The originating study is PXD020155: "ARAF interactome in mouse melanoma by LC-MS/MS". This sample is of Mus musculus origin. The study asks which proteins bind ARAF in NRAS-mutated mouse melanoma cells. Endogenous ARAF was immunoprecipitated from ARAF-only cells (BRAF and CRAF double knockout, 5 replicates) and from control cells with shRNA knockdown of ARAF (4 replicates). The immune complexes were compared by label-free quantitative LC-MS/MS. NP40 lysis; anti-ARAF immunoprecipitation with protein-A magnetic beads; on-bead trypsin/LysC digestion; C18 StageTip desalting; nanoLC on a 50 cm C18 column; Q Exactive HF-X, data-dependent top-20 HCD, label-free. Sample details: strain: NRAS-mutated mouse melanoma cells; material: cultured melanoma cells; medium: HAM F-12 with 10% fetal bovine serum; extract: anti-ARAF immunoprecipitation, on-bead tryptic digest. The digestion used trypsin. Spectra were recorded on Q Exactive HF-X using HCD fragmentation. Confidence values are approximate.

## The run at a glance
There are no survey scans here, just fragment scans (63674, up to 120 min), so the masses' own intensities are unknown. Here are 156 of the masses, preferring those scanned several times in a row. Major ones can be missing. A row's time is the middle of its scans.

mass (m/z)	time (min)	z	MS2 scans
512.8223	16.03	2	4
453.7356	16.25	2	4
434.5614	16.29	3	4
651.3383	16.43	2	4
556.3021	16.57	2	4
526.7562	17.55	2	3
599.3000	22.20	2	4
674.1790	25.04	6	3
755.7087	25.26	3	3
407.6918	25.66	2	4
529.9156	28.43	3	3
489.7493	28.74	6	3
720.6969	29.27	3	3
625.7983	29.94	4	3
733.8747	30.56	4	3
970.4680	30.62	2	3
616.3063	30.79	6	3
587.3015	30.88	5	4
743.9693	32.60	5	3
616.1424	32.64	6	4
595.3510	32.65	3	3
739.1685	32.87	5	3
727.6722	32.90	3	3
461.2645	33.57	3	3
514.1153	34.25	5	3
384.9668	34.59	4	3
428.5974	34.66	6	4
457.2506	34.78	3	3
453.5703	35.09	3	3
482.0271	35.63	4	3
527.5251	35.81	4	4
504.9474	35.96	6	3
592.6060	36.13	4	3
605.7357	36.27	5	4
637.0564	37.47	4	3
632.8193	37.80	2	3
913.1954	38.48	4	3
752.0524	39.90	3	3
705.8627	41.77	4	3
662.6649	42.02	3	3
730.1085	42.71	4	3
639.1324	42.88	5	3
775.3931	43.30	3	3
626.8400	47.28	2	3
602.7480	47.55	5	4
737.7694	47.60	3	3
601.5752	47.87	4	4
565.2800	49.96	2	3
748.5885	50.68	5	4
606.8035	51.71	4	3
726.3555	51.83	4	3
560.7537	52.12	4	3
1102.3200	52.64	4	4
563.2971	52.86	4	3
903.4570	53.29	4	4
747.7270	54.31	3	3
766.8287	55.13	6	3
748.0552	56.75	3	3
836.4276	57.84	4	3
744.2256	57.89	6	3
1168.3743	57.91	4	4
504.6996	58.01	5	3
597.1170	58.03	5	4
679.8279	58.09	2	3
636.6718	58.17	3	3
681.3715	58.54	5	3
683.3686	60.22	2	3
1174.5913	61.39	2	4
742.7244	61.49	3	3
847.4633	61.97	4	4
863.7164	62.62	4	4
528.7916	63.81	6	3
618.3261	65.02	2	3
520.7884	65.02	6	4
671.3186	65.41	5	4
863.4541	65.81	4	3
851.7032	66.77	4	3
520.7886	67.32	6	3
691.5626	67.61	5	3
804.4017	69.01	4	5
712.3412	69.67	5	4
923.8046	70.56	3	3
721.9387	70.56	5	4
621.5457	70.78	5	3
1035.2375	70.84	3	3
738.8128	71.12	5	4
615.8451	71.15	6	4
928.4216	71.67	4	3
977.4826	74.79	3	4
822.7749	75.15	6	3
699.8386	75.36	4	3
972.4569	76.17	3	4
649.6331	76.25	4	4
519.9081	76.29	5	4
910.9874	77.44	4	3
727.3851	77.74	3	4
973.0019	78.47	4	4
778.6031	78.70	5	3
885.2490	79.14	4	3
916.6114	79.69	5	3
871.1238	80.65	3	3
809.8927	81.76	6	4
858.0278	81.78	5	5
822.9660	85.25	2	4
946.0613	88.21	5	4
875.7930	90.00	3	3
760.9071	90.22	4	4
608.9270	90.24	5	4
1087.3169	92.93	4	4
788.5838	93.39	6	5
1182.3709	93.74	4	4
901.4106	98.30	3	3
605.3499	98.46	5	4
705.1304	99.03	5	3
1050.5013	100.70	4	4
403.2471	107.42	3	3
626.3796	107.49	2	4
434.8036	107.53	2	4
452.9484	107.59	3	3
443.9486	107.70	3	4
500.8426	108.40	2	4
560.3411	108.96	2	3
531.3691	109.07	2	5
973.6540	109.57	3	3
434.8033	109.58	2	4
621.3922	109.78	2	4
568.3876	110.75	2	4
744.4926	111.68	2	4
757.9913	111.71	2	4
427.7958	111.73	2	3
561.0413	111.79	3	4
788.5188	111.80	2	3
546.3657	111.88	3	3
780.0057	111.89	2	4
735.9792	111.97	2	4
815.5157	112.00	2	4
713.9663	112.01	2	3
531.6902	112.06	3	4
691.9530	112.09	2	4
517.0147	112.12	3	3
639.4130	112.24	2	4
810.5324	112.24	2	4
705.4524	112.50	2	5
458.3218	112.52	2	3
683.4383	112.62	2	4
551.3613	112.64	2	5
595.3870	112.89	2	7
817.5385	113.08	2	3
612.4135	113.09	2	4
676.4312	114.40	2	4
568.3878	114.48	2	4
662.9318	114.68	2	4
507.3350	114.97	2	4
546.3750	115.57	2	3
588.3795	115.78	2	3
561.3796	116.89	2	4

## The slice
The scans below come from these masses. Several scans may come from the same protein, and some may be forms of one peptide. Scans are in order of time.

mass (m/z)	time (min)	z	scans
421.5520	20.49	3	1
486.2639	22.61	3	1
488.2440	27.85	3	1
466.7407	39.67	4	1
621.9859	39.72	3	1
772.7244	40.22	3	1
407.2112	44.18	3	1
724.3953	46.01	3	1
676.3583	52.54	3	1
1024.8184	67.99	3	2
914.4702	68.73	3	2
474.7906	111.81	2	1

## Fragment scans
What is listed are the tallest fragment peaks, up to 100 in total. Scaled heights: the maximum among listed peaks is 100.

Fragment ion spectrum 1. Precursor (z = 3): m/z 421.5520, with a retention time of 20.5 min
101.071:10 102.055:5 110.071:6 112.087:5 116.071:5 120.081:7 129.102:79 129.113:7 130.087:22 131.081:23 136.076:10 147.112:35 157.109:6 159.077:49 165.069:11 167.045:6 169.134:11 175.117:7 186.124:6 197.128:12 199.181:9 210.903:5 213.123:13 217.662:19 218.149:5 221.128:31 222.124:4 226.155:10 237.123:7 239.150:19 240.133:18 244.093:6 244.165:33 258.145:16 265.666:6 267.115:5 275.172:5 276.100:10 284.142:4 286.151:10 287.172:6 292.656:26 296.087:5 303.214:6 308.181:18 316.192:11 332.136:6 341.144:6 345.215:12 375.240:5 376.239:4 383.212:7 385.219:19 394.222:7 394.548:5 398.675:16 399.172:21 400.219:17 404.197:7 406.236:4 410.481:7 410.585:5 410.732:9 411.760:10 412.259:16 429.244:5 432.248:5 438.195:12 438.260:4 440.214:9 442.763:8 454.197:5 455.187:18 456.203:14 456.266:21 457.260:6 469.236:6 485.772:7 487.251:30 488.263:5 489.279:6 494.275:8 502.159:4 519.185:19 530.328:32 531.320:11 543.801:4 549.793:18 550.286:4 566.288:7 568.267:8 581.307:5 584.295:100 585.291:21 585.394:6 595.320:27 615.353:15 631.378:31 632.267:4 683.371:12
Labelled peaks: y_1+ +K = 147.112, y_2+ +P = 244.165, y_3+ +T = 345.215, y_5+ +GK = 530.328, y_5++ = 265.666, y_6+ +T = 631.378, y_6++ = 316.192, y_9++ +ENI = 494.275, b_2+ +M(+15.99)Q = 276.100, b_4+ +EN = 519.185, b_5+ +I = 632.267, y_1-H2O+ = 129.102, y_1-NH3+ = 130.087, y_2-H2O+ = 226.155, y_10-NH3++ = 549.793, b_3-CH4SO+ = 341.144, b_4-CH4SO+ = 455.187, b_4-NH3+ = 502.159, b_5-CH4SO+ = 568.267, precursor-CH4SO+++ = 400.219, imm. Q = 101.071, imm. E = 102.055
First choice: M(+15.99)QENITGKTPK - high, 99%

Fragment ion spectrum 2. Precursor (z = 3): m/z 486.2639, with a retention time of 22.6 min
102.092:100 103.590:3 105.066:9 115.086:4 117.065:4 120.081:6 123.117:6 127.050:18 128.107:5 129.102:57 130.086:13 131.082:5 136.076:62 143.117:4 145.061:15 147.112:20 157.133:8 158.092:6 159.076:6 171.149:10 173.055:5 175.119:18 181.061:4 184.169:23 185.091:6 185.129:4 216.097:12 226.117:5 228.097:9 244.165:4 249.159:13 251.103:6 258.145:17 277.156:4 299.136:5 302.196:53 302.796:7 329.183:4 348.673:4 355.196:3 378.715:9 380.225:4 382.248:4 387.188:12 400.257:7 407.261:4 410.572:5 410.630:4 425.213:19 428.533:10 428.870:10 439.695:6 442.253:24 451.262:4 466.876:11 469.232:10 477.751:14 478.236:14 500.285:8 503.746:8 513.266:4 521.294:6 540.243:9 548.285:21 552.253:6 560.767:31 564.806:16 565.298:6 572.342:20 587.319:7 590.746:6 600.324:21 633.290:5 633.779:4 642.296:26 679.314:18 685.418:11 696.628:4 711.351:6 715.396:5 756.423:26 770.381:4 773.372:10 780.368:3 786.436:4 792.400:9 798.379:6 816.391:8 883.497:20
Labelled peaks: y_1+ +K = 147.112, y_5+ = 500.285, y_6+ +S = 587.319, y_7+ +K = 715.396, y_8+ +A = 786.436, y_9+ +P = 883.497, y_9++ = 442.253, y_11++ +SA = 521.294, y_12++ +S = 564.806, y_13++ +A = 600.324, b_2+ +SG = 145.061, b_3+ +L = 258.145, b_4+ +A = 329.183, y_1-H2O+ = 129.102, y_1-NH3+ = 130.086, b_2-H2O+ = 127.050, a_2+ = 117.065
First choice: SGLASSAPAKSPGAQK - high, 99%

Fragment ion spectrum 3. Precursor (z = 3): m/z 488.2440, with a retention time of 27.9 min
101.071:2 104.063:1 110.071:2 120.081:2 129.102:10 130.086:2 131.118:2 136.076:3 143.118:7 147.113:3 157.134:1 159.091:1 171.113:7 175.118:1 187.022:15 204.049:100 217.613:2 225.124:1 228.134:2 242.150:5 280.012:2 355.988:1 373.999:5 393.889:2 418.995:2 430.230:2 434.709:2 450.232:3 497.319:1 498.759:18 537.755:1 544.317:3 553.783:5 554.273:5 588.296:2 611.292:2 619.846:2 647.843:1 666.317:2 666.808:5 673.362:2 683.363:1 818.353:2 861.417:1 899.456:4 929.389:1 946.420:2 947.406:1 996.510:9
Labelled peaks: y_1+ +K = 147.113, y_4+ +GPE = 430.230, y_6+ +GT = 588.296, y_8+ +DD = 818.353, y_9+ +Q = 946.420, y_10++ +K = 537.755, y_11++ +F = 611.292, b_2+ +IQ = 242.150, y_1-H2O+ = 129.102, y_1-NH3+ = 130.086, y_9-NH3+ = 929.389, y_12-H2O++ = 666.317, y_12-NH3++ = 666.808, b_2-NH3+ = 225.124, imm. Q = 101.071, imm. F = 120.081
First choice: IQFKQDDGTGPEK - fairly high, 90%
Likely also present: VAAVQPPEEGPSRK/3 at m/z 488.93, with b_2+ = 171.113, y_5+ = 544.317, y_6+ = 673.362, y_8+ = 899.456, y_9+ = 996.510

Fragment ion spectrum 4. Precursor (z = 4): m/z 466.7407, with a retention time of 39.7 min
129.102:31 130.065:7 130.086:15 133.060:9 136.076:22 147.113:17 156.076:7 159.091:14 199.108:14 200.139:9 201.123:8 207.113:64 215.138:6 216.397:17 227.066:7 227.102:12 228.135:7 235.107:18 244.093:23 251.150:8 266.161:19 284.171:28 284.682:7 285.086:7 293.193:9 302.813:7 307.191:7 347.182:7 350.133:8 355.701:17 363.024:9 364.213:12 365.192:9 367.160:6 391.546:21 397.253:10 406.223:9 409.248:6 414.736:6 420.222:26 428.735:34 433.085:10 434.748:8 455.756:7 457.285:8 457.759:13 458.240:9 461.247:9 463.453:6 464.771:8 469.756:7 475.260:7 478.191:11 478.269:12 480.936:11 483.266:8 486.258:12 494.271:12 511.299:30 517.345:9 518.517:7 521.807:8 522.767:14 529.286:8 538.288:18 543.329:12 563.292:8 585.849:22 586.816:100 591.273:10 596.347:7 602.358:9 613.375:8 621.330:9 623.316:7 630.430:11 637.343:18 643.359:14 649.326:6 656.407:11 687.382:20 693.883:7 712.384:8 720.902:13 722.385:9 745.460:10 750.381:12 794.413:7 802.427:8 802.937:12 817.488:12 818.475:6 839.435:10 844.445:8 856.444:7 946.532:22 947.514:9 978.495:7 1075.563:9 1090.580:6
Labelled peaks: y_1+ +K = 147.113, y_5+ = 602.358, y_7+ +SK = 817.488, y_7++ = 409.248, y_8+ +E = 946.532, y_9+ +E = 1075.563, y_9++ = 538.288, y_10++ +P = 586.816, y_10+++ = 391.546, y_11++ +T = 637.343, y_12++ +L = 693.883, b_2+ +SF = 235.107, b_3+ +D = 350.133, b_4+ +Q = 478.191, b_5+ +L = 591.273, y_1-H2O+ = 129.102, y_1-NH3+ = 130.086, y_8-H2O++ = 464.771, y_9-H2O++ = 529.286, a_2+ = 207.113
First choice: SFDQLTPEESKERLGK - high, 99%

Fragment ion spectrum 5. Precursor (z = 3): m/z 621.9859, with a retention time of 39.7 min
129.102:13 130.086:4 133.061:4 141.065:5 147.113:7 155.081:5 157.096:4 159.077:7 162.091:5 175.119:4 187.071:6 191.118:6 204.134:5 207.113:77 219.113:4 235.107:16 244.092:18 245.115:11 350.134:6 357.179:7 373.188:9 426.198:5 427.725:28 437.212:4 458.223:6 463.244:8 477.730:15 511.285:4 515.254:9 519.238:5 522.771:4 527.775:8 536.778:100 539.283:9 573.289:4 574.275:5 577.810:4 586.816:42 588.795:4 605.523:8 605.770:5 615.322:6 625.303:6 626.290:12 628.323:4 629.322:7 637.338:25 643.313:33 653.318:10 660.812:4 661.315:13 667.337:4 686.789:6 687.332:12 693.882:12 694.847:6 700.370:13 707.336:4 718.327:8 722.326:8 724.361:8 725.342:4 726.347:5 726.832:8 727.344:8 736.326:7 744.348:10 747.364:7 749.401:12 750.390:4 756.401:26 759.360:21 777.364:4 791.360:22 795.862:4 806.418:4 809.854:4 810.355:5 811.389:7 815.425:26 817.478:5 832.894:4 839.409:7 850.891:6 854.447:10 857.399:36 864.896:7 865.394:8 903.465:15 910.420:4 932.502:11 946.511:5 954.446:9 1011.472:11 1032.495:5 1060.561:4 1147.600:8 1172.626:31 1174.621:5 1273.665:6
The same neutral mass as scan 4, in a different charge state and at about the same time. The peaks in common include that scan's b_2+, b_3+, y_1+, y_10++, y_11++ and y_12++.
Labelled peaks: y_1+ +K = 147.113, y_2+ +G = 204.134, y_10+ = 1172.626, y_10++ = 586.816, y_11+ +T = 1273.665, y_11++ = 637.338, y_12++ +L = 693.882, y_14++ +DQ = 815.425, b_2+ +SF = 235.107, b_3+ +D = 350.134, y_1-H2O+ = 129.102, y_1-NH3+ = 130.086, y_10-H2O++ = 577.810, y_13-NH3++ = 749.401, y_14-H2O++ = 806.418, a_2+ = 207.113, internal DQL = 357.179, internal DQLT = 458.223
First choice: SFDQLTPEESKERLGK - high, 99%

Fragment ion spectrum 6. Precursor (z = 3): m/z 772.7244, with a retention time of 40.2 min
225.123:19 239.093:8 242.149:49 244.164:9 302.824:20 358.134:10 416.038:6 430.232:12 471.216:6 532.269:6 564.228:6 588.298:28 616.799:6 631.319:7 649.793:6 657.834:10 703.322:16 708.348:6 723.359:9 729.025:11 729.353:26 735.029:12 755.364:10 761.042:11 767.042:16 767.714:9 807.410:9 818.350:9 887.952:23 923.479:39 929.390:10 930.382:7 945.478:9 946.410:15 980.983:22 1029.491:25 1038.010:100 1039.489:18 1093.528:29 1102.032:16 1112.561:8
Against scan 3, this peptide measures about 853.44 Da heavier. The peaks in common include scan 3's b_2+, y_4+, y_6+, y_8+ and y_9+. Moved by the same mass, divided by the ion's charge: scan 3's y_11++ to 1038.010 (y_19++ here).
Labelled peaks: y_4+ = 430.232, y_6+ +GT = 588.298, y_7+ +D = 703.322, y_8+ +D = 818.350, y_9+ +Q = 946.410, y_16++ = 887.952, y_17++ +A = 923.479, y_18++ +D = 980.983, y_19++ +N = 1038.010, y_20++ +Q = 1102.032, y_20+++ = 735.029, b_2+ +IQ = 242.149, b_4+ +ND = 471.216, b_14++ = 807.410, y_9-NH3+ = 929.390, y_13-NH3++ = 723.359, y_19-NH3++ = 1029.491, y_20-NH3++ = 1093.528, b_2-NH3+ = 225.123, precursor-NH3+++ = 767.042, internal QND = 358.134
First choice: IQNDAGVRIQFKQDDGTGPEK - high, 99%

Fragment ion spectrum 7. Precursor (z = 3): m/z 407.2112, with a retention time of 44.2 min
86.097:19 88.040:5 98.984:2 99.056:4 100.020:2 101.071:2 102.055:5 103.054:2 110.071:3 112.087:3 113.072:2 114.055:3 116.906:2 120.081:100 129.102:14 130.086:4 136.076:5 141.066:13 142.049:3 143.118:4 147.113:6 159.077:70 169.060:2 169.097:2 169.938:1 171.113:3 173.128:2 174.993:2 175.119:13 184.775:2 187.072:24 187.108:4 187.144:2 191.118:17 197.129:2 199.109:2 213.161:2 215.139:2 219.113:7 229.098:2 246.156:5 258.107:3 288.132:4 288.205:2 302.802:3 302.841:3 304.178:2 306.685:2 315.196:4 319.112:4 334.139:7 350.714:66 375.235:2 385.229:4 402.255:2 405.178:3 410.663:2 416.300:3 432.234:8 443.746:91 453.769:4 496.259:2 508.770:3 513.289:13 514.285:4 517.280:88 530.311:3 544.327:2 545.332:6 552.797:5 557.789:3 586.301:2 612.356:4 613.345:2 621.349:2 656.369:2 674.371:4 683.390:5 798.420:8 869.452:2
Labelled peaks: y_1+ +R = 175.119, y_2+ +A = 246.156, y_3+ +R = 402.255, y_4+ +Q = 530.311, y_5++ +V = 315.196, y_6++ +A = 350.714, y_8++ +AD = 443.746, y_9++ +F = 517.280, y_10++ +A = 552.797, b_2+ +DA = 187.072, b_3+ +F = 334.139, b_4+ +A = 405.178, y_3-NH3+ = 385.229, y_4-NH3+ = 513.289, y_5-NH3+ = 612.356, y_5-NH3++ = 306.685, y_6-NH3+ = 683.390, y_7-NH3+ = 798.420, y_8-NH3+ = 869.452, y_9-NH3++ = 508.770, b_2-H2O+ = 169.060, a_1+ = 88.040, a_2+ = 159.077, internal AV-CO = 143.118, internal AV = 171.113, internal AF-CO = 191.118, internal AF = 219.113, internal ADA = 258.107, imm. Q = 101.071, imm. R-NH3 = 112.087, imm. F = 120.081
First choice: DAFADAVQRAR - high, 99%

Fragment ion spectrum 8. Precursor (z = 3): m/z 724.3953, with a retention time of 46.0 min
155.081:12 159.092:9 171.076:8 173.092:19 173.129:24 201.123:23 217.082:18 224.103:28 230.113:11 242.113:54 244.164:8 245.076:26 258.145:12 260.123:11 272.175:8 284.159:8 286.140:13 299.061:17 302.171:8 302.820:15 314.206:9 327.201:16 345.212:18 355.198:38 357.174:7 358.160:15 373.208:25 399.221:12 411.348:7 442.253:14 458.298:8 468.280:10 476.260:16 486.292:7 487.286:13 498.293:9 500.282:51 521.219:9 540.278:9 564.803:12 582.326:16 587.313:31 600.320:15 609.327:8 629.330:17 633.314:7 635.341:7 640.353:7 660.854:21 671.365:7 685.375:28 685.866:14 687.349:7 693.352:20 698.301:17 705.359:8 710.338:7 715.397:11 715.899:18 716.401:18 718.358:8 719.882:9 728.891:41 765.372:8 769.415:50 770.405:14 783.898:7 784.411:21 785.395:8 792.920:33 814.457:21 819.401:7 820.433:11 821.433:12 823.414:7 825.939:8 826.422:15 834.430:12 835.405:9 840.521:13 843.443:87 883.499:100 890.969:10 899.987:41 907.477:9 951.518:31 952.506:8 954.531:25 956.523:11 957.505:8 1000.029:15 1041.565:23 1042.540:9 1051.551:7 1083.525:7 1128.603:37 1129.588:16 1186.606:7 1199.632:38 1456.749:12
Against scan 2, this peptide measures about 714.39 Da heavier. Recurring here: that scan's y_5+, y_6+, y_9+, y_9++, y_12++ and y_13++.
Labelled peaks: y_5+ = 500.282, y_6+ +S = 587.313, y_9+ +PAK = 883.499, y_9++ = 442.253, y_10+ +A = 954.531, y_11+ +S = 1041.565, y_12+ +S = 1128.603, y_12++ = 564.803, y_13+ +A = 1199.632, y_13++ = 600.320, y_15++ +GL = 685.375, y_16++ +S = 728.891, y_18++ +TQ = 843.443, y_19++ +L = 899.987, y_20++ +L = 956.523, y_21++ +S = 1000.029, b_2+ +AT = 173.092, b_3+ +S = 260.123, b_4+ +L = 373.208, b_5+ +L = 486.292, b_7+ +TQ = 715.397, b_16+ = 1456.749, b_17++ +K = 792.920, y_2-NH3+ = 258.145, y_8-NH3+ = 769.415, y_16-H2O++ = 719.882, y_18-H2O++ = 834.430, y_19-H2O++ = 890.969, b_2-H2O+ = 155.081, b_3-H2O+ = 242.113, b_4-H2O+ = 355.198, b_5-H2O+ = 468.280, b_8-H2O+ = 784.411, b_8-NH3+ = 785.395, a_4+ = 345.212, a_5+ = 458.298, internal SL-CO = 173.129, internal SL = 201.123, internal TQ = 230.113, internal TSL-H2O = 284.159, internal TSL = 302.171, internal SLL = 314.206
First choice: ATSLLTQSGLASSAPAKSPGAQK - high, 99%

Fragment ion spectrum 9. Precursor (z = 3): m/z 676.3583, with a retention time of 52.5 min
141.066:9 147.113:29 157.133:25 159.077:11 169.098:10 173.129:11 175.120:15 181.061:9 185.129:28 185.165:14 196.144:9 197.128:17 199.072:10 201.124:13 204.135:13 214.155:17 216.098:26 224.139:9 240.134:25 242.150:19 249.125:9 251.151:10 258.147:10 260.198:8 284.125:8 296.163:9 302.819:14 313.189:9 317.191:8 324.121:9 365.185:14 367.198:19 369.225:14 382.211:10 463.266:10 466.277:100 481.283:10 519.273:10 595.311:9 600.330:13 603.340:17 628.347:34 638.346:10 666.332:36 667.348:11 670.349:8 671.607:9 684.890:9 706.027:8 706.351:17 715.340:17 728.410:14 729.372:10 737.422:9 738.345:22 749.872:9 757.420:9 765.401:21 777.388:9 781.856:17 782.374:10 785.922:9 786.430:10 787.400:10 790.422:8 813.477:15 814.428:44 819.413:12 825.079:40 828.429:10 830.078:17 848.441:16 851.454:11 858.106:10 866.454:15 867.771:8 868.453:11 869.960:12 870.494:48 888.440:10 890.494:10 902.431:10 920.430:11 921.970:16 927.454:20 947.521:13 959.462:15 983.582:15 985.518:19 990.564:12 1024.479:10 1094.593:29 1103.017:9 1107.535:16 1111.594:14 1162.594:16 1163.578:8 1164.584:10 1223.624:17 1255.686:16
Labelled peaks: y_1+ +R = 175.120, y_3+ +PP = 369.225, y_4+ +P = 466.277, y_5+ +H = 603.340, y_7+ +PI = 813.477, y_8+ +G = 870.494, y_9+ +L = 983.582, y_12+ +GSQ = 1255.686, y_12++ = 628.347, y_13++ +I = 684.890, y_14++ +S = 728.410, y_15++ +D = 785.922, y_16++ +G = 814.428, y_18++ +SQ = 921.970, b_2+ +LA = 185.129, y_17-NH3++ = 869.960, b_4-H2O+ = 382.211, a_2+ = 157.133, precursor-H2O+++ = 670.349, internal SIG-H2O = 240.134, internal SIG = 258.147, y_15++ isotope = 786.430
First choice: LASQGDSIGSQLGPIHPPPR - high, 99%

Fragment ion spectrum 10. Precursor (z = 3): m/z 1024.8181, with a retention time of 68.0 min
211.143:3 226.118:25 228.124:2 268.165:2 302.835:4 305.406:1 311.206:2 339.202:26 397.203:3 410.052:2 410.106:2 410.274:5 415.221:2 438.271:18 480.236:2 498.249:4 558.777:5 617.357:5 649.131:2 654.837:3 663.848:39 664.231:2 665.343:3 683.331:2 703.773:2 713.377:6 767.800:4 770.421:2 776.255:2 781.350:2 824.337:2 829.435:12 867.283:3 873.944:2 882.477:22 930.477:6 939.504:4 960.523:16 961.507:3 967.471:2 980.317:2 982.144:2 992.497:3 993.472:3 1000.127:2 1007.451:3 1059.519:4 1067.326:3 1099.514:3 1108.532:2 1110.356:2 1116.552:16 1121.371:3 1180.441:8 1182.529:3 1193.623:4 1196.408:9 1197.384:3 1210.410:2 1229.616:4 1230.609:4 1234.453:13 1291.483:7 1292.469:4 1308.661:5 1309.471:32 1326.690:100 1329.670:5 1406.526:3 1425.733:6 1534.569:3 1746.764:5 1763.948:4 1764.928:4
Labelled peaks: y_5+ = 617.357, y_7+ +PD = 829.435, y_7++ = 415.221, y_8+ +T = 930.477, y_9+ +E = 1059.519, y_10+ +G = 1116.552, y_10++ = 558.777, y_11+ +I = 1229.616, y_12+ +P = 1326.690, y_12++ = 663.848, y_13+ +V = 1425.733, y_13++ = 713.377, y_16+ +PQL = 1763.948, y_16++ = 882.477, b_5+ = 867.283, b_8+ +EEA = 1196.408, b_9+ +I = 1309.471, b_10+ +P = 1406.526, b_11+ +Q = 1534.569, b_13+ +LV = 1746.764, y_10-NH3+ = 1099.514, y_12-H2O+ = 1308.661, y_12-H2O++ = 654.837, y_16-NH3++ = 873.944, b_9-H2O+ = 1291.483, internal IP = 211.143, internal PQ = 226.118, internal PIG = 268.165, internal IPQ = 339.202, internal PIGE = 397.203, internal PQLV = 438.271, internal PIGET = 498.249, internal PDKENV = 683.331, y_11+ isotope = 1230.609
First choice: VTEEC(+305.07)EEAIPQLVPIGETPDKENVK - medium, 80%; else none of these - very low, 20%

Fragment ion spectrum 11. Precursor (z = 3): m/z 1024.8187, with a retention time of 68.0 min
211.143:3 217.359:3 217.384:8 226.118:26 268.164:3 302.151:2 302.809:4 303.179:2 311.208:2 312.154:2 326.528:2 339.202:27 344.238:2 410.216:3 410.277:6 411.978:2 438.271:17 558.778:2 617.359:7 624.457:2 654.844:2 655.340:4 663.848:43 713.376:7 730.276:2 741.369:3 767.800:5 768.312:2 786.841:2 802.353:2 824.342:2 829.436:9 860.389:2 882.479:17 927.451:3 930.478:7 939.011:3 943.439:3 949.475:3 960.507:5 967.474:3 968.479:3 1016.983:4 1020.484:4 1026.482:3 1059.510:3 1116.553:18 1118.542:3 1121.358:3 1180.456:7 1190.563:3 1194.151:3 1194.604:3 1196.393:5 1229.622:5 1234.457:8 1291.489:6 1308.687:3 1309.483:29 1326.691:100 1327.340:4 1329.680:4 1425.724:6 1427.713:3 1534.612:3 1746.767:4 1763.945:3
Labelled peaks: y_5+ = 617.359, y_7+ +PD = 829.436, y_8+ +T = 930.478, y_9+ +E = 1059.510, y_10+ +G = 1116.553, y_10++ = 558.778, y_11+ +I = 1229.622, y_12+ +P = 1326.691, y_12++ = 663.848, y_13+ +V = 1425.724, y_13++ = 713.376, y_16+ +PQL = 1763.945, y_16++ = 882.479, y_17++ +I = 939.011, b_8+ = 1196.393, b_9+ +I = 1309.483, b_11+ +PQ = 1534.612, b_13+ +LV = 1746.767, y_12-H2O+ = 1308.687, y_12-H2O++ = 654.844, y_12-NH3++ = 655.340, b_3-H2O+ = 312.154, b_9-H2O+ = 1291.489, internal IP = 211.143, internal PQ = 226.118, internal PIG = 268.164, internal IPQ = 339.202, internal PQLV = 438.271
First choice: VTEEC(+305.07)EEAIPQLVPIGETPDKENVK - very low, 35%; else none of these - medium, 65%

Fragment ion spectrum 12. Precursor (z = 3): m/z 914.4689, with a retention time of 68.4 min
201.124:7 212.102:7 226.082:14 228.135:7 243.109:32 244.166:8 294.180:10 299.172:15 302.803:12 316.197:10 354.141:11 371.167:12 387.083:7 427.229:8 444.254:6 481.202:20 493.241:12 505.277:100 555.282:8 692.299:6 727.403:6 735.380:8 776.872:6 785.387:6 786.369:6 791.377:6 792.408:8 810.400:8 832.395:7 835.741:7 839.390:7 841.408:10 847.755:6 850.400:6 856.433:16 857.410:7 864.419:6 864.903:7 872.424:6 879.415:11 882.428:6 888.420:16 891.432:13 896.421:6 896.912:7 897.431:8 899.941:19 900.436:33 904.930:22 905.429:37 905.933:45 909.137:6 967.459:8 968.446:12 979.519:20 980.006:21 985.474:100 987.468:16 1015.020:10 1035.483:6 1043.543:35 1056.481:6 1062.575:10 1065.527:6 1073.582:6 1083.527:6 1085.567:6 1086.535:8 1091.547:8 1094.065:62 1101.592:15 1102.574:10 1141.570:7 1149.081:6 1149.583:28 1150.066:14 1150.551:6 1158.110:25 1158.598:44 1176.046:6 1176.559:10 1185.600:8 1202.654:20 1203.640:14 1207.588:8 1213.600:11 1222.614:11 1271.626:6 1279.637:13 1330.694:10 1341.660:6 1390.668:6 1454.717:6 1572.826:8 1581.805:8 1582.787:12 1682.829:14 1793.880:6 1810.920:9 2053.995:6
Labelled peaks: y_2+ +FK = 294.180, y_4+ +PN = 505.277, y_7+ +NGD = 791.377, y_8+ +P = 888.420, y_9+ +P = 985.474, y_9++ = 493.241, y_13++ = 735.380, y_15++ +EI = 856.433, y_16+ +V = 1810.920, y_17++ +F = 979.519, y_18++ +A = 1015.020, y_19++ +G = 1043.543, y_20++ +T = 1094.065, y_21++ +Q = 1158.110, b_3+ +AIN = 299.172, b_4+ +Q = 427.229, b_5+ +Q = 555.282, y_9-H2O+ = 967.459, y_9-NH3+ = 968.446, y_20-NH3++ = 1085.567, y_21-H2O++ = 1149.081, y_21-NH3++ = 1149.583, y_22-NH3++ = 1213.600, b_11-H2O+ = 1141.570, b_13-H2O+ = 1341.660, b_22-H2O++ = 1158.598, internal IS = 201.124, internal PN = 212.102, internal IN = 228.135, internal NQ = 243.109, internal NQQ = 371.167, internal PPNGD = 481.202
First choice: AINQQTGAFVEISRQLPPNGDPNFK - high, 99%

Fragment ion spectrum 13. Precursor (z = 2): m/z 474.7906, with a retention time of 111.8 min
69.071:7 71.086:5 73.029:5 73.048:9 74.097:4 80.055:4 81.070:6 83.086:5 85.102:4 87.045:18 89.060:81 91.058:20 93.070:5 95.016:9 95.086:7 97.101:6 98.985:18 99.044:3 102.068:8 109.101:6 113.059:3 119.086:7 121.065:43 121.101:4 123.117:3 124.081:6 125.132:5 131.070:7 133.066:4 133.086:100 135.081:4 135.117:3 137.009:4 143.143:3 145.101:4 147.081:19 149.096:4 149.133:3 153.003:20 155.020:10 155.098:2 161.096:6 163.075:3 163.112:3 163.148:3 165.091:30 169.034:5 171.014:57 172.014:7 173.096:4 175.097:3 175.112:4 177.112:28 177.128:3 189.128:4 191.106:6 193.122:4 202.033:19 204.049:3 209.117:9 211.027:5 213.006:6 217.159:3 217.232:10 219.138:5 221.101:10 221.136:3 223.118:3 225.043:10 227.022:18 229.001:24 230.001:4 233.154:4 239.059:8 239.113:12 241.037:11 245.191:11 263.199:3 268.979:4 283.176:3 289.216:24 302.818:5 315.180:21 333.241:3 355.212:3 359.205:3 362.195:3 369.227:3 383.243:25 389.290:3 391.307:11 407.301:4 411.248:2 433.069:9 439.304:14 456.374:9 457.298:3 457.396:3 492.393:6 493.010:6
Labelled peaks: nothing assigned
First choice: none found

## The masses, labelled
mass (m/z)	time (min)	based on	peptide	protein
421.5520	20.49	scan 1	M(+15.99)QENITGKTPK	Rsl1d1
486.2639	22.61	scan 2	SGLASSAPAKSPGAQK	Rsl1d1
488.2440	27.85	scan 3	IQFKQDDGTGPEK	Khsrp
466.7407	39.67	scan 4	SFDQLTPEESKERLGK	Calu
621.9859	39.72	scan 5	SFDQLTPEESKERLGK	Calu
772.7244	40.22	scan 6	IQNDAGVRIQFKQDDGTGPEK	Khsrp
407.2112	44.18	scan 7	DAFADAVQRAR	Khsrp
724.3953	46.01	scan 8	ATSLLTQSGLASSAPAKSPGAQK	Rsl1d1
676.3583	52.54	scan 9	LASQGDSIGSQLGPIHPPPR	Khsrp
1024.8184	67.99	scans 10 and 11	VTEEC(+305.07)EEAIPQLVPIGETPDKENVK (uncertain)	Rsl1d1, if the peptide is right
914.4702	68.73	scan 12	AINQQTGAFVEISRQLPPNGDPNFK	Khsrp
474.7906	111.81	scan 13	unlabelled	-

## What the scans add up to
- Scans 1, 2 and 8: 3 peptides of Ribosomal L1 domain-containing protein 1 (Rsl1d1, Q8BVY0). These scans cover residues 309-331 and 368-378 of its 452 residues. Scans 10 and 11 may belong here too.
- Scans 3, 6, 7, 9 and 12: 5 peptides of Far upstream element-binding protein 2 (Khsrp, Q3U0V1). These scans cover residues 73-83, 124-143, 349-369 and 450-474 of its 748 residues.